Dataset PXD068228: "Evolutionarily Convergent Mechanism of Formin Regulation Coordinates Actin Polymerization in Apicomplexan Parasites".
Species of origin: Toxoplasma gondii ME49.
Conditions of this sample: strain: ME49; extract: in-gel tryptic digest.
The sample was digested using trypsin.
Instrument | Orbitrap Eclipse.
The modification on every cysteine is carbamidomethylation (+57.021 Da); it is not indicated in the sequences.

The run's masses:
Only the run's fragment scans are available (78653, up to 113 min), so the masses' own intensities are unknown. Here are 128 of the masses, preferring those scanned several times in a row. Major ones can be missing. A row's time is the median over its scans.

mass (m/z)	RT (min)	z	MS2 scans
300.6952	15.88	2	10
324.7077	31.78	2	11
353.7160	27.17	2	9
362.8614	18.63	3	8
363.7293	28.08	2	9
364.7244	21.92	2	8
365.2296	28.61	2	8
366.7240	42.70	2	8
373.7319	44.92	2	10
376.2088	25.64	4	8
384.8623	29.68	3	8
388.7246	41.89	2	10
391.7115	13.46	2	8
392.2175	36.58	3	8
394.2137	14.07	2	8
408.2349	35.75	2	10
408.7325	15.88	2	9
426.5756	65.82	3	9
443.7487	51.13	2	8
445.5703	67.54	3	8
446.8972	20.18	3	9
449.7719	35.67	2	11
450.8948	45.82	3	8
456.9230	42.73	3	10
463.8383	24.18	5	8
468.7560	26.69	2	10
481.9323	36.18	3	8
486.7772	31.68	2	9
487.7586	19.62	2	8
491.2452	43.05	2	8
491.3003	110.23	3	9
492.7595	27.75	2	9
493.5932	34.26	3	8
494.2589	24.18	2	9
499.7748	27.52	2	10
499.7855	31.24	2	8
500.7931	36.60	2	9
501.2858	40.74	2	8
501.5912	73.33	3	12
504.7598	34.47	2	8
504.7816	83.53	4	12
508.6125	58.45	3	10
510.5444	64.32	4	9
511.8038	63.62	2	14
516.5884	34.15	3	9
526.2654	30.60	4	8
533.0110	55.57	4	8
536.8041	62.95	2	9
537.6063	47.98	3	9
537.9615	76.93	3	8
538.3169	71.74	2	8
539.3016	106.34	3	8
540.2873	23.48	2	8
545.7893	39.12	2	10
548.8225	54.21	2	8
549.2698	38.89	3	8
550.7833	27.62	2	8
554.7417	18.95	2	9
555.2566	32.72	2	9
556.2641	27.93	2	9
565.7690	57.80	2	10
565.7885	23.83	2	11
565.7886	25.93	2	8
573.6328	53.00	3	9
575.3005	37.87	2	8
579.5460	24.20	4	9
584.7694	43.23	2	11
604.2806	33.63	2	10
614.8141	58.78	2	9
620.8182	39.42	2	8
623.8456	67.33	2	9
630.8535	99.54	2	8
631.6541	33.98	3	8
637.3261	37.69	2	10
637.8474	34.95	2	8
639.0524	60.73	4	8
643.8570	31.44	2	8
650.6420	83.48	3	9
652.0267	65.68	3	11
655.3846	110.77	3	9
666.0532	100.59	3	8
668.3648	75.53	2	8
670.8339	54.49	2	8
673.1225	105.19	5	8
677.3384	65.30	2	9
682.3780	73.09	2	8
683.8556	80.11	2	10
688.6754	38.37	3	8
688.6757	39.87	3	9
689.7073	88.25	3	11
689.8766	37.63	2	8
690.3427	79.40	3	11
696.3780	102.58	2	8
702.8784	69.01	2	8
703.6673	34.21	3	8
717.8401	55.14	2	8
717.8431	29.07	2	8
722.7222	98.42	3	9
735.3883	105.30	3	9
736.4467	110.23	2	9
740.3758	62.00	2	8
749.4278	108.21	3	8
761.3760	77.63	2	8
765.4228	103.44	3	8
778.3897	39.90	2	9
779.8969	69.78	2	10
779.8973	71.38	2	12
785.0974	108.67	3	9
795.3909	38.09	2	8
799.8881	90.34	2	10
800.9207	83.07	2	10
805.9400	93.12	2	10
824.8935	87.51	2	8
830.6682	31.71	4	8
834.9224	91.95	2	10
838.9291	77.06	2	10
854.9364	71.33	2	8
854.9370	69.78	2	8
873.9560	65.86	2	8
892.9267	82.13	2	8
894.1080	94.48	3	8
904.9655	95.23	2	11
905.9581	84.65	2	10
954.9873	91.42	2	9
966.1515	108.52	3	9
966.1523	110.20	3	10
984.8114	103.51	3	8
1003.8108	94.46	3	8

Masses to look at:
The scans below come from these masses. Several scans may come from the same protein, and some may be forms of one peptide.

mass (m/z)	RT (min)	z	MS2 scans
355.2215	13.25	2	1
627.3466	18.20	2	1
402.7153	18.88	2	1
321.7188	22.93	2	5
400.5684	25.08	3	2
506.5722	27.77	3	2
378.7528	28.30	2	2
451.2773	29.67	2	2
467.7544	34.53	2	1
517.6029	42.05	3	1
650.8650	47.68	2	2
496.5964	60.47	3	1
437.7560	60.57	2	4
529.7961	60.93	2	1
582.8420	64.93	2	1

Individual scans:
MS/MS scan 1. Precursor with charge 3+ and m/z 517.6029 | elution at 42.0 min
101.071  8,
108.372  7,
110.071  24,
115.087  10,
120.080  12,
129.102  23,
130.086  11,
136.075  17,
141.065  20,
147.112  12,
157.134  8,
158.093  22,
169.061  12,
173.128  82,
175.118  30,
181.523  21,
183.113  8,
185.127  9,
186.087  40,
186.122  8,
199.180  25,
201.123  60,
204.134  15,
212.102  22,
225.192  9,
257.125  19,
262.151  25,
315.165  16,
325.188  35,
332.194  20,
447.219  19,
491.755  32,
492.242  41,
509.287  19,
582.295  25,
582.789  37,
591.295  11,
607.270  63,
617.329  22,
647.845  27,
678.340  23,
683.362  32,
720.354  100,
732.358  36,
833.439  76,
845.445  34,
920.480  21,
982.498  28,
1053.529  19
Interpreted peaks: 186.087 [b2] | 582.789 [y11-NH3^2] | 732.358 [y7] | 845.445 [y8] | 491.755 [y9^2] | 683.362 [y13^2] | 982.498 [y9] | 647.845 [y12^2] | 582.295 [y11-H2O^2] | 110.071 [Imm-H] | 129.102 [y1-H2O] | 158.093 [a2] | 617.329 [y6] | 332.194 [y3] | 257.125 [b3] | 447.219 [y4] | 1053.529 [y10] | 315.165 [y3-NH3] | 204.134 [y2] | 147.112 [y1] | 169.061 [b2-NH3] | 130.086 [y1-NH3] | 591.295 [y11^2] | 186.122 [y2-H2O] | 101.071 [Imm-Q]
Matches:
1. ANALQAHLDAVDQGK: secure
Protein: MutS domain protein (MSH1, S8FZK4)

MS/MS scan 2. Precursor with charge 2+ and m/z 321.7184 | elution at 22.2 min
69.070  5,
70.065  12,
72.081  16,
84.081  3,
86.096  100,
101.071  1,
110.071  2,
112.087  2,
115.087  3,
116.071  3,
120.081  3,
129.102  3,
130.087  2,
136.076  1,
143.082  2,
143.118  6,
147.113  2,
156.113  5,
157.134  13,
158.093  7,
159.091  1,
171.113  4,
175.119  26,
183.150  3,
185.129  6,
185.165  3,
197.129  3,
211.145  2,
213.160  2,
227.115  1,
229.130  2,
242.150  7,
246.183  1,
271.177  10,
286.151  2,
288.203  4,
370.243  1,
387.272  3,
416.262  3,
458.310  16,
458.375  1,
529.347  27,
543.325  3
Interpreted peaks: -
Matches: unknown

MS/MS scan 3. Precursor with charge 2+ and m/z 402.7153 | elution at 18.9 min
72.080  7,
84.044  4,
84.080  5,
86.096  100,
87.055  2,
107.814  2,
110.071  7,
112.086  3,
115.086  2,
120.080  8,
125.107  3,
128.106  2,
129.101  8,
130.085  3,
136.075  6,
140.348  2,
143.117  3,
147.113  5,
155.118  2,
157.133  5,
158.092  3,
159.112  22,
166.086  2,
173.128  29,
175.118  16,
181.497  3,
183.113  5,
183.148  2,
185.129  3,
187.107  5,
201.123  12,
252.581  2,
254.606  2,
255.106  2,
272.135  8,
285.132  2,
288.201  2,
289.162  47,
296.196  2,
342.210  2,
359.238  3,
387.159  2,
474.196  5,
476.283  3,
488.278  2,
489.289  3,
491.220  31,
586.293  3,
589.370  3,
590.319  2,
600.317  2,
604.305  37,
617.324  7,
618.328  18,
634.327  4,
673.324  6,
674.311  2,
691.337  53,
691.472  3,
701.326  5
Interpreted peaks: 86.096 [Imm-L/I] | 691.337 [y6] | 289.162 [y2] | 604.305 [y5] | 491.220 [y4] | 173.128 [a2] | 175.118 [y1] | 201.123 [b2] | 272.135 [y2-NH3] | 673.324 [y6-H2O] | 183.113 [b2-H2O] | 474.196 [y4-NH3] | 158.092 [y1-NH3] | 112.086 [Imm-R-NH3] | 586.293 [y5-H2O] | 296.196 [b3-H2O] | 674.311 [y6-NH3] | 87.055 [Imm-N] | 387.159 [y3-NH3]
Matches:
1. LSLSDNR: secure
Protein: Leucine rich repeat-containing protein (TGME49_294930, A0A125YW80)

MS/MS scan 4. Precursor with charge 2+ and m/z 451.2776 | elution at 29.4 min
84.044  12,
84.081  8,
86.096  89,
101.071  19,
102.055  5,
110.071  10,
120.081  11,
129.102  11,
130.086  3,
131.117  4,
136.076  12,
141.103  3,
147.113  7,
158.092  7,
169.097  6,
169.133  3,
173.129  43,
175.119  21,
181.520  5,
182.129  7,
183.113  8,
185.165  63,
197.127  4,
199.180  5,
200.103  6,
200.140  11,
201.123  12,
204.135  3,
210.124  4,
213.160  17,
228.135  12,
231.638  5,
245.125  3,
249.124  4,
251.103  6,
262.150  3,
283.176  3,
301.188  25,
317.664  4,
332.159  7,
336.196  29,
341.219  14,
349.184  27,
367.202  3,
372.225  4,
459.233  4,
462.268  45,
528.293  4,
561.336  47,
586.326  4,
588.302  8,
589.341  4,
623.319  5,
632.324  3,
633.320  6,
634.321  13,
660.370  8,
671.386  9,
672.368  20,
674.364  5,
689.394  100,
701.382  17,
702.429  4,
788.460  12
Interpreted peaks: 689.394 [y6] | 86.096 [Imm-L/I] | 185.165 [a2] | 561.336 [y5] | 462.268 [y4] | 173.129 [int(IS-CO)] | 336.196 [y6-H2O^2] | 349.184 [y3] | 175.119 [y1] | 672.368 [y6-NH3] | 101.071 [Imm-Q] | 213.160 [b2] | 341.219 [b3] | 228.135 [int(VQ)] | 201.123 [int(IS)] | 788.460 [y7] | 84.044 [Imm-Q-NH3] | 200.140 [int(VQ-CO)] | 671.386 [y6-H2O] | 183.113 [int(IS-H2O)] | 332.159 [y3-NH3] | 158.092 [y1-NH3] | 231.638 [y4^2] | 245.125 [y2-NH3] | 262.150 [y2]
Matches:
1. LVQVISSR: secure
Protein: MutS domain protein (MSH1, S8FZK4)

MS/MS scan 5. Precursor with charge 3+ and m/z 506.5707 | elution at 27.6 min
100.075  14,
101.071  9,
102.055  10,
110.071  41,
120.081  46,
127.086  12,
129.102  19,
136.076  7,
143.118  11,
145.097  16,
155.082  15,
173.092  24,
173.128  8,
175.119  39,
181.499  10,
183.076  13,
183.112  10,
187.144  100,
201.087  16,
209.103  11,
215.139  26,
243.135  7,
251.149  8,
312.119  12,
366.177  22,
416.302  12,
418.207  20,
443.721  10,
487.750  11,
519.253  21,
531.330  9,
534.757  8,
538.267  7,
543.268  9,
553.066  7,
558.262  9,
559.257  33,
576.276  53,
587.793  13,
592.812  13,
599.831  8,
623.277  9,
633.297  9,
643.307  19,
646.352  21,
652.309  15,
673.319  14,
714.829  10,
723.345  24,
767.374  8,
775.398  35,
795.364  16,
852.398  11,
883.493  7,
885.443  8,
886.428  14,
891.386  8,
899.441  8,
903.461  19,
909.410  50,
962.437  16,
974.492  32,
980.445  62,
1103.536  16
Interpreted peaks: 980.445 [y9] | 576.276 [y5] | 909.410 [y8] | 120.081 [Imm-F] | 110.071 [Imm-H] | 175.119 [y1] | 559.257 [y10^2] | 173.092 [b2] | 723.345 [y6] | 366.177 [int(DLH)] | 519.253 [y4] | 418.207 [y3] | 145.097 [a2] | 795.364 [b8] | 962.437 [y9-H2O] | 155.082 [b2-H2O] | 673.319 [y12^2] | 852.398 [y7] | 209.103 [int(HA)] | 714.829 [y13-H2O^2] | 102.055 [Imm-E] | 558.262 [y5-H2O] | 251.149 [int(LH)] | 767.374 [a8] | 891.386 [y8-H2O] | 538.267 [b5]
Matches:
1. ATDLHAGEFGTNER: secure
Protein: MutS domain protein (MSH1, S8FZK4)
Another precursor seems to contribute: TLEAEAQEDDLKR (3+, m/z 506.59): 215.139 [b2] | 416.302 [y3] | 531.330 [y4] | 646.352 [y5] | 775.398 [y6] | 903.461 [y7] | 974.492 [y8] | 1103.536 [y9]

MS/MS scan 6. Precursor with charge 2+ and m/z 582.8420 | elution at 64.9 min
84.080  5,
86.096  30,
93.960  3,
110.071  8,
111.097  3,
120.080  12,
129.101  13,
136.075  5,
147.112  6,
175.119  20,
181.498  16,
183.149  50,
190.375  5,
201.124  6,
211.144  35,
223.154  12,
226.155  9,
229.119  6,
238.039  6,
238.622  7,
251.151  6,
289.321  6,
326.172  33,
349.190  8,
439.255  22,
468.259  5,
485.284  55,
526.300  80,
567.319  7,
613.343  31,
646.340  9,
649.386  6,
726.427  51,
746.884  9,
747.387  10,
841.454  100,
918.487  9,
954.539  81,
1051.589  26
Interpreted peaks: 841.454 [y7] | 954.539 [y8] | 526.300 [y9^2] | 485.284 [y4] | 726.427 [y6] | 183.149 [a2] | 211.144 [b2] | 326.172 [int(PLD)] | 613.343 [y5] | 86.096 [Imm-L/I] | 1051.589 [y9] | 439.255 [b4] | 175.119 [y1] | 201.124 [int(LD-CO)] | 229.119 [int(LD)] | 468.259 [y4-NH3]
Matches:
1. LPLDLQPNVR: secure
Protein: MutS domain protein (MSH1, S8FZK4)

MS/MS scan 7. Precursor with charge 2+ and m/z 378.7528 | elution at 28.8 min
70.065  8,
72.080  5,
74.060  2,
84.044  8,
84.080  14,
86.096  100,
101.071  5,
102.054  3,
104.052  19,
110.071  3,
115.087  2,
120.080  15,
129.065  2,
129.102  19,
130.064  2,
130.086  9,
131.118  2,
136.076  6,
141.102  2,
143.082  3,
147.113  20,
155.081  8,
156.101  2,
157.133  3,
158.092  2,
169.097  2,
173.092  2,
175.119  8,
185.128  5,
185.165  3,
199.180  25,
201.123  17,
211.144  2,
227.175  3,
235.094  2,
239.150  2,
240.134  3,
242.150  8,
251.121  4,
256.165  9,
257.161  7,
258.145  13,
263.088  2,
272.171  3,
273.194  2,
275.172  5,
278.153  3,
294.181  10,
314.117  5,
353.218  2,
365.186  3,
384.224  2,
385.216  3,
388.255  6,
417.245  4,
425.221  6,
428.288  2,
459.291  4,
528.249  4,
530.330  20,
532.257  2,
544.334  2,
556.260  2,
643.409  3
Interpreted peaks: 86.096 [Imm-L/I] | 199.180 [a2] | 147.113 [y1] | 530.330 [y5] | 129.102 [y1-H2O] | 84.080 [Imm-K-NH3] | 258.145 [y2-NH3] | 256.165 [int(IAA)] | 130.086 [y1-NH3] | 84.044 [Imm-Q-NH3] | 242.150 [int(LQ)] | 257.161 [y2-H2O] | 388.255 [y3] | 275.172 [y2] | 101.071 [Imm-Q] | 185.128 [int(IA)] | 459.291 [y4] | 227.175 [b2] | 157.133 [int(IA-CO)] | 143.082 [int(AA)] | 643.409 [y6] | 115.087 [int(AA-CO)] | 384.224 [int(AALQ)]
Matches:
1. LIAALQK: secure
Protein: MutS domain protein (MSH1, S8FZK4)

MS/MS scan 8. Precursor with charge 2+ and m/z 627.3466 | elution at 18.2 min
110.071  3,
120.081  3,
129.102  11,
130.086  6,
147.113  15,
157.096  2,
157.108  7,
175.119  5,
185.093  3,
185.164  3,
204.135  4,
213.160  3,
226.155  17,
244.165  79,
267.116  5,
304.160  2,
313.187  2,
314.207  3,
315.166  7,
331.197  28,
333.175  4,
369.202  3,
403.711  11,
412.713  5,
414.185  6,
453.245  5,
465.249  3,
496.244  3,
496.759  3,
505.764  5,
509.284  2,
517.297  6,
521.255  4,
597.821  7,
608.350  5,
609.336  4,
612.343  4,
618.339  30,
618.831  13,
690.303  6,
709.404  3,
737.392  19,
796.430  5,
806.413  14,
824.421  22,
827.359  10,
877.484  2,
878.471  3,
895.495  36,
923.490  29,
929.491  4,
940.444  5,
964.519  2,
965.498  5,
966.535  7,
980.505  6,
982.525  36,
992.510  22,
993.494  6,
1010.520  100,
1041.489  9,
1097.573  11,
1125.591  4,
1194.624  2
Interpreted peaks: 1010.520 [b10] | 244.165 [y2] | 895.495 [a9] | 982.525 [y10-H2O] | 618.339 [prec-H2O^2] | 923.490 [b9] | 331.197 [y3] | 992.510 [b10-H2O] | 824.421 [b8] | 737.392 [b7] | 226.155 [y2-H2O] | 147.113 [y1] | 806.413 [b8-H2O] | 618.831 [prec-NH3^2] | 129.102 [y1-H2O] | 403.711 [b8-H2O^2] | 1097.573 [y11] | 517.297 [y5] | 993.494 [b10-NH3] | 130.086 [y1-NH3] | 412.713 [b8^2] | 796.430 [a8] | 608.350 [b6] | 505.764 [b10^2] | 453.245 [b9-H2O^2] | 929.491 [y9] | 185.093 [int(PS)] | 496.759 [b10-H2O^2] | 465.249 [y9^2] | 369.202 [b7^2] | 157.096 [int(PS-CO)] | 313.187 [y3-H2O] | 509.284 [b5]
Matches:
1. RPAPSVESVSPK: secure
Protein: Leucine rich repeat-containing protein (TGME49_294930, A0A125YW80)

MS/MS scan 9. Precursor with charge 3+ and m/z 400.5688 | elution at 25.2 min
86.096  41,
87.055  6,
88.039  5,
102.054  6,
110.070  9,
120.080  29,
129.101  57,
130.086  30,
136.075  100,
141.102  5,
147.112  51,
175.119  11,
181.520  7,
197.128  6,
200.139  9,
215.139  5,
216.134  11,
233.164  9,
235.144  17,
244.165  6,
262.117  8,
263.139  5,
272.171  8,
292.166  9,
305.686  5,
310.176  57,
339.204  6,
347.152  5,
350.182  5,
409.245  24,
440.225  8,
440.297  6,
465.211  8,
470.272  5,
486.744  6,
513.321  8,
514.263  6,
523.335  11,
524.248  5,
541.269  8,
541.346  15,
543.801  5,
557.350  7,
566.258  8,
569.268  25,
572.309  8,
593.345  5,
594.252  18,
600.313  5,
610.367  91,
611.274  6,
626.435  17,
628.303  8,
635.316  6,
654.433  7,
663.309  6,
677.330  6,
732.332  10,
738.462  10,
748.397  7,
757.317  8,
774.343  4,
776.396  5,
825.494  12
Interpreted peaks: 610.367 [y5] | 86.096 [Imm-L/I] | 120.080 [Imm-F] | 825.494 [y7] | 175.119 [y1] | 738.462 [y6] | 233.164 [a2] | 272.171 [y2] | 339.204 [int(PLQ)] | 87.055 [Imm-N] | 543.801 [y9^2] | 593.345 [y5-NH3] | 305.686 [y5^2] | 470.272 [y8^2]
Matches:
1. IFNSKPLQPR: secure
Protein: Leucine rich repeat-containing protein (TGME49_294930, A0A125YW80)

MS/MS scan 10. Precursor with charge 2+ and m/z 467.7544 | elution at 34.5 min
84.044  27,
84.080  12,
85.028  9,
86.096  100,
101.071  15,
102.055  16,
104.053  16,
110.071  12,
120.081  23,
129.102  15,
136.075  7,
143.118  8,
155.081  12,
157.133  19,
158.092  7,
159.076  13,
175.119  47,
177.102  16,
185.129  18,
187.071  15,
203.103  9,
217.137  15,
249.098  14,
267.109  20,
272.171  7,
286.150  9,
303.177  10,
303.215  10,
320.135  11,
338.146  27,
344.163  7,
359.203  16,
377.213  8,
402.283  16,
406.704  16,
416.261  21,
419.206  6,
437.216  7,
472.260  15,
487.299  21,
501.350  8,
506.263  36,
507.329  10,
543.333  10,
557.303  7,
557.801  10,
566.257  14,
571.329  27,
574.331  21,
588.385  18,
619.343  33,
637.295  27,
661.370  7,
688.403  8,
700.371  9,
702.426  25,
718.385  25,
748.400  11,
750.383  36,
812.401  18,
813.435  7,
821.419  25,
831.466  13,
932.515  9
Interpreted peaks: 86.096 [Imm-L/I] | 175.119 [y1] | 750.383 [y6] | 619.343 [y5] | 84.044 [Imm-E-H2O] | 821.419 [y7] | 157.133 [a2] | 185.129 [b2] | 104.053 [Imm-M] | 102.055 [Imm-E] | 359.203 [y3-H2O] | 377.213 [y3] | 158.092 [y1-NH3]
Matches:
1. LAMIETTR: secure
Protein: MutS domain protein (MSH1, S8FZK4)

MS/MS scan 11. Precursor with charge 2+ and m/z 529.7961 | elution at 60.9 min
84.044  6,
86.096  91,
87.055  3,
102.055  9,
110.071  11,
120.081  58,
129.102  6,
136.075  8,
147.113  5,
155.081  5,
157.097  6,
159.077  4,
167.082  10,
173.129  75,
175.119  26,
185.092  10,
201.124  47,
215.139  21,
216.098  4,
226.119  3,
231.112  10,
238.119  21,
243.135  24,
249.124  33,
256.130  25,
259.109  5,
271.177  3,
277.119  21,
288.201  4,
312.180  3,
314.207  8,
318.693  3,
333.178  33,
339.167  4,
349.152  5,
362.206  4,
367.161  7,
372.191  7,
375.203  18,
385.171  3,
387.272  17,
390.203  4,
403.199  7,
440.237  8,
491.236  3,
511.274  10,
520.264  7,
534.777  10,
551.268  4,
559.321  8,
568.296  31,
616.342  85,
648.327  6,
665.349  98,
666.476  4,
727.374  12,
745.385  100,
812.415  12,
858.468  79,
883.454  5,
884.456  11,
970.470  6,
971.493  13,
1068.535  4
Interpreted peaks: 745.385 [y7] | 86.096 [Imm-L/I] | 616.342 [y6] | 858.468 [y8] | 173.129 [a2] | 201.124 [b2] | 175.119 [y1] | 243.135 [int(LE)] | 215.139 [int(LE-CO)] | 387.272 [y3] | 727.374 [y7-H2O] | 102.055 [Imm-E] | 314.207 [b3] | 559.321 [y5] | 84.044 [Imm-E-H2O] | 288.201 [y2] | 271.177 [y2-NH3]
Matches:
1. SLLEGGDVLR: secure
Protein: Leucine rich repeat-containing protein (TGME49_294930, A0A125YW80)
Another precursor seems to contribute: EFLEPSAFPGAGAHR (3+, m/z 529.26): 277.119 [b2] | 312.180 [y2] | 390.203 [b3] | 440.237 [y4] | 511.274 [y5] | 568.296 [y6] | 665.349 [y7] | 812.415 [y8] | 883.454 [y9]

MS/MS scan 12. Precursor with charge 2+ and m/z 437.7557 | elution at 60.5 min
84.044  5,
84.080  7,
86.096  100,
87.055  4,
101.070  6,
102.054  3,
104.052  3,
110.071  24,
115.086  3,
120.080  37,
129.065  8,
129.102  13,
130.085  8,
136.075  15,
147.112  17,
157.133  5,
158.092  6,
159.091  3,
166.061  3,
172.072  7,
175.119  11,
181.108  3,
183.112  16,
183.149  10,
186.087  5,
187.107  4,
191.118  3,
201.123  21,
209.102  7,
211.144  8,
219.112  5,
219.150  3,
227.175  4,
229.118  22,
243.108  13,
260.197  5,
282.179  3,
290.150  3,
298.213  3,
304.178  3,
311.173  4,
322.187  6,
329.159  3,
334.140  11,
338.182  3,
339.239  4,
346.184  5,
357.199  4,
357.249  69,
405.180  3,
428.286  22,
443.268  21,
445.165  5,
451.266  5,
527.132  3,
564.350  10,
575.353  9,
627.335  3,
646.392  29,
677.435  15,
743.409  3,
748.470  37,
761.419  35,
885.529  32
Interpreted peaks: 86.096 [Imm-L/I] | 357.249 [y3] | 120.080 [Imm-F] | 761.419 [y7] | 646.392 [y6] | 229.118 [b2] | 428.286 [y4] | 201.123 [a2] | 147.112 [y1] | 129.102 [y1-H2O] | 334.140 [int(DAF)] | 183.149 [int(PL-CO)] | 575.353 [y5] | 130.085 [y1-NH3] | 211.144 [int(PL)] | 84.080 [Imm-K-NH3] | 260.197 [y2] | 219.112 [int(AF)] | 339.239 [y3-H2O] | 743.409 [y7-H2O] | 290.150 [int(AFA)] | 191.118 [int(AF-CO)] | 282.179 [int(APL)]
Matches:
1. LDAFAPLK: secure
Protein: Leucine rich repeat-containing protein (TGME49_294930, A0A125YW80)

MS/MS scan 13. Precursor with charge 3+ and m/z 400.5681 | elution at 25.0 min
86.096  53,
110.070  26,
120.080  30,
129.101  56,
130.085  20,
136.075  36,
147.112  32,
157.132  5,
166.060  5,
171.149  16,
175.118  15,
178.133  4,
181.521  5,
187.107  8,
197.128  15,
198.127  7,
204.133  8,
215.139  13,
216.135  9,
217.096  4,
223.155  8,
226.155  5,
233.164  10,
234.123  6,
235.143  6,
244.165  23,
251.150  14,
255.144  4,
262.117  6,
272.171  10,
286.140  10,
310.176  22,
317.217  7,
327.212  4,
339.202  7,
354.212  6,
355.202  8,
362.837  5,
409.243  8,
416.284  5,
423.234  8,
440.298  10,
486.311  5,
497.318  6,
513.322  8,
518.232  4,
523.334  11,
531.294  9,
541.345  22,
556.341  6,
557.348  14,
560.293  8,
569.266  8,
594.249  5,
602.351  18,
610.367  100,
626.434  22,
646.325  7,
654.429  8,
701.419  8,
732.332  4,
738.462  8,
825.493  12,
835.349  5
The same precursor as scan 9 and at about the same time. The peaks in common include scan 9's y1, y2, y5, y6 and y7.
Interpreted peaks: 610.367 [y5] | 86.096 [Imm-L/I] | 120.080 [Imm-F] | 175.118 [y1] | 825.493 [y7] | 233.164 [a2] | 272.171 [y2] | 738.462 [y6] | 339.202 [int(PLQ)] | 255.144 [y2-NH3]
Matches:
1. IFNSKPLQPR: secure
Protein: Leucine rich repeat-containing protein (TGME49_294930, A0A125YW80)

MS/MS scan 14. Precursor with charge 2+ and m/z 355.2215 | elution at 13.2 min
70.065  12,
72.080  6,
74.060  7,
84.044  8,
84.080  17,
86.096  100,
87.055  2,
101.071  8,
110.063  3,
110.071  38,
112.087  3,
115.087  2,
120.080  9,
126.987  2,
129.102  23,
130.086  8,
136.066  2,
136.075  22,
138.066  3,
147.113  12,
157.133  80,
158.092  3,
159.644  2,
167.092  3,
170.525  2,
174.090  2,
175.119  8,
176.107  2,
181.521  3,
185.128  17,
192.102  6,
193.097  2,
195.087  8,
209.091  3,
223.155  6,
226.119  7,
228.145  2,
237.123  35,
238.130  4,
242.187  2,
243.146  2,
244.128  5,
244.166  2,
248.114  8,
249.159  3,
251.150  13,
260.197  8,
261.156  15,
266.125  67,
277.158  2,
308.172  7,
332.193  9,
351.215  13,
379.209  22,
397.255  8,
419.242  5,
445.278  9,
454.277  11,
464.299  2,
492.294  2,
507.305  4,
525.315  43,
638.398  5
Interpreted peaks: 86.096 [Imm-L/I] | 157.133 [a2] | 266.125 [int(AGH)] | 525.315 [y5] | 110.071 [Imm-H] | 129.102 [y1-H2O] | 379.209 [int(LAGH)] | 185.128 [b2] | 84.080 [Imm-K-NH3] | 251.150 [int(HL)] | 147.113 [y1] | 454.277 [y4] | 260.197 [y2] | 397.255 [y3] | 195.087 [int(GH)] | 130.086 [y1-NH3] | 308.172 [int(GHL)] | 223.155 [int(HL-CO)] | 638.398 [y6] | 167.092 [int(GH-CO)] | 242.187 [y2-H2O]
Matches:
1. ALAGHLK: probable
Protein: Leucine rich repeat-containing protein (TGME49_294930, A0A125YW80)

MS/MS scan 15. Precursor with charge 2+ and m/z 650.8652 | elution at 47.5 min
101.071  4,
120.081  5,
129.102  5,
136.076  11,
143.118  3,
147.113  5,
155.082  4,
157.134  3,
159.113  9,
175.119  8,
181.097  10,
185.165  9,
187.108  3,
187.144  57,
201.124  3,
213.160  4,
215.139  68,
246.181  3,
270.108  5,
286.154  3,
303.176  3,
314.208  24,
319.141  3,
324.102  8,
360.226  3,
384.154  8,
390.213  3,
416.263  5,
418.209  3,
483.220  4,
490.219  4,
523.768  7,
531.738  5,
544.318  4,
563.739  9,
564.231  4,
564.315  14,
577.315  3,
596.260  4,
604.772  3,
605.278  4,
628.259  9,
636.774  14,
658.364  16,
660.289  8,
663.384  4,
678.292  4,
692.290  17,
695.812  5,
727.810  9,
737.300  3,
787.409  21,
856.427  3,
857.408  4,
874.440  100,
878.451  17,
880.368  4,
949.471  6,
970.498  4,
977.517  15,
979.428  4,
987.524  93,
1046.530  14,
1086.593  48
Interpreted peaks: 874.440 [y7] | 987.524 [y8] | 215.139 [b2] | 187.144 [a2] | 1086.593 [y9] | 314.208 [b3] | 787.409 [y6] | 658.364 [y5] | 185.165 [int(LV-CO)] | 175.119 [y1] | 416.263 [y3] | 213.160 [int(LV)] | 857.408 [y7-NH3] | 101.071 [Imm-Q] | 544.318 [y4] | 970.498 [y8-NH3] | 201.124 [int(LS)] | 856.427 [y7-H2O] | 286.154 [y2-NH3] | 303.176 [y2]
Matches:
1. TLVLSENQIQR: secure
Protein: Leucine rich repeat-containing protein (TGME49_294930, A0A125YW80)

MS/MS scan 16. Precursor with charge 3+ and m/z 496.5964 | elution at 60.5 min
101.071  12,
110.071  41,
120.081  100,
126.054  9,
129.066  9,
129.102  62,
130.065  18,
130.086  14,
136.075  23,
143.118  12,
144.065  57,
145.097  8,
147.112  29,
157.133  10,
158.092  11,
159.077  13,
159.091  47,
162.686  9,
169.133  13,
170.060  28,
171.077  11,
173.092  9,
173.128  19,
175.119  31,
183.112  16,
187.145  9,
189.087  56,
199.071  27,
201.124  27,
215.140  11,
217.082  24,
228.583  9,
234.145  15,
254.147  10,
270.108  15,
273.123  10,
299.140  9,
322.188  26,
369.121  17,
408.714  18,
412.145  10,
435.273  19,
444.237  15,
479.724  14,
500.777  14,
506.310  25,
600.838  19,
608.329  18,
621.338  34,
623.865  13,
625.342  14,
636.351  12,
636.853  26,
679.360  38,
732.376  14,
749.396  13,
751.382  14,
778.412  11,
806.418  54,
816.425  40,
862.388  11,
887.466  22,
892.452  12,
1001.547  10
Interpreted peaks: 129.102 [y1-H2O] | 189.087 [a2] | 110.071 [Imm-H] | 816.425 [y8] | 679.360 [y7] | 147.112 [y1] | 199.071 [b2-H2O] | 322.188 [int(LAH)] | 217.082 [b2] | 887.466 [y9] | 600.838 [y12^2] | 435.273 [int(LLAH)] | 608.329 [y6] | 408.714 [y8^2] | 444.237 [y9^2] | 234.145 [y2] | 270.108 [b3-H2O] | 500.777 [y10^2] | 130.086 [y1-NH3] | 636.351 [y13^2]
Matches:
1. DTASLLAHASSSLSK: secure
Protein: MutS domain protein (MSH1, S8FZK4)

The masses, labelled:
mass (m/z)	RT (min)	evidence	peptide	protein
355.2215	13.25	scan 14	ALAGHLK	Leucine rich repeat-containing protein (A0A125YW80)
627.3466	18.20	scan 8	RPAPSVESVSPK	Leucine rich repeat-containing protein (A0A125YW80)
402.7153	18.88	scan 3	LSLSDNR	Leucine rich repeat-containing protein (A0A125YW80)
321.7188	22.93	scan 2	unknown	-
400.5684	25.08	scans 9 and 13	IFNSKPLQPR	Leucine rich repeat-containing protein (A0A125YW80)
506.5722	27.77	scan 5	ATDLHAGEFGTNER	MSH1
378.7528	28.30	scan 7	LIAALQK	MSH1
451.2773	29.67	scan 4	LVQVISSR	MSH1
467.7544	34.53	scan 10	LAMIETTR	MSH1
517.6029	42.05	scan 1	ANALQAHLDAVDQGK	MSH1
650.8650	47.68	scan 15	TLVLSENQIQR	Leucine rich repeat-containing protein (A0A125YW80)
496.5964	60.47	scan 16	DTASLLAHASSSLSK	MSH1
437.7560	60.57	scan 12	LDAFAPLK	Leucine rich repeat-containing protein (A0A125YW80)
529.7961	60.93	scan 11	SLLEGGDVLR	Leucine rich repeat-containing protein (A0A125YW80)
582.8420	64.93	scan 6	LPLDLQPNVR	MSH1

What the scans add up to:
- Scans 1, 4, 5, 6, 7, 10 and 16: 7 peptides of MutS domain protein (MSH1, S8FZK4). These scans cover residues 841-848, 1179-1185, 1284-1297, 1493-1507, 1687-1696, 1791-1805 and 1949-1956 of its 2163 residues.
- Scans 3, 8, 9, 11, 12, 13, 14 and 15: 7 peptides of Leucine rich repeat-containing protein (TGME49_294930, A0A125YW80). These scans cover residues 432-441, 463-470, 474-484, 521-527, 581-587, 621-630 and 759-770 of its 774 residues.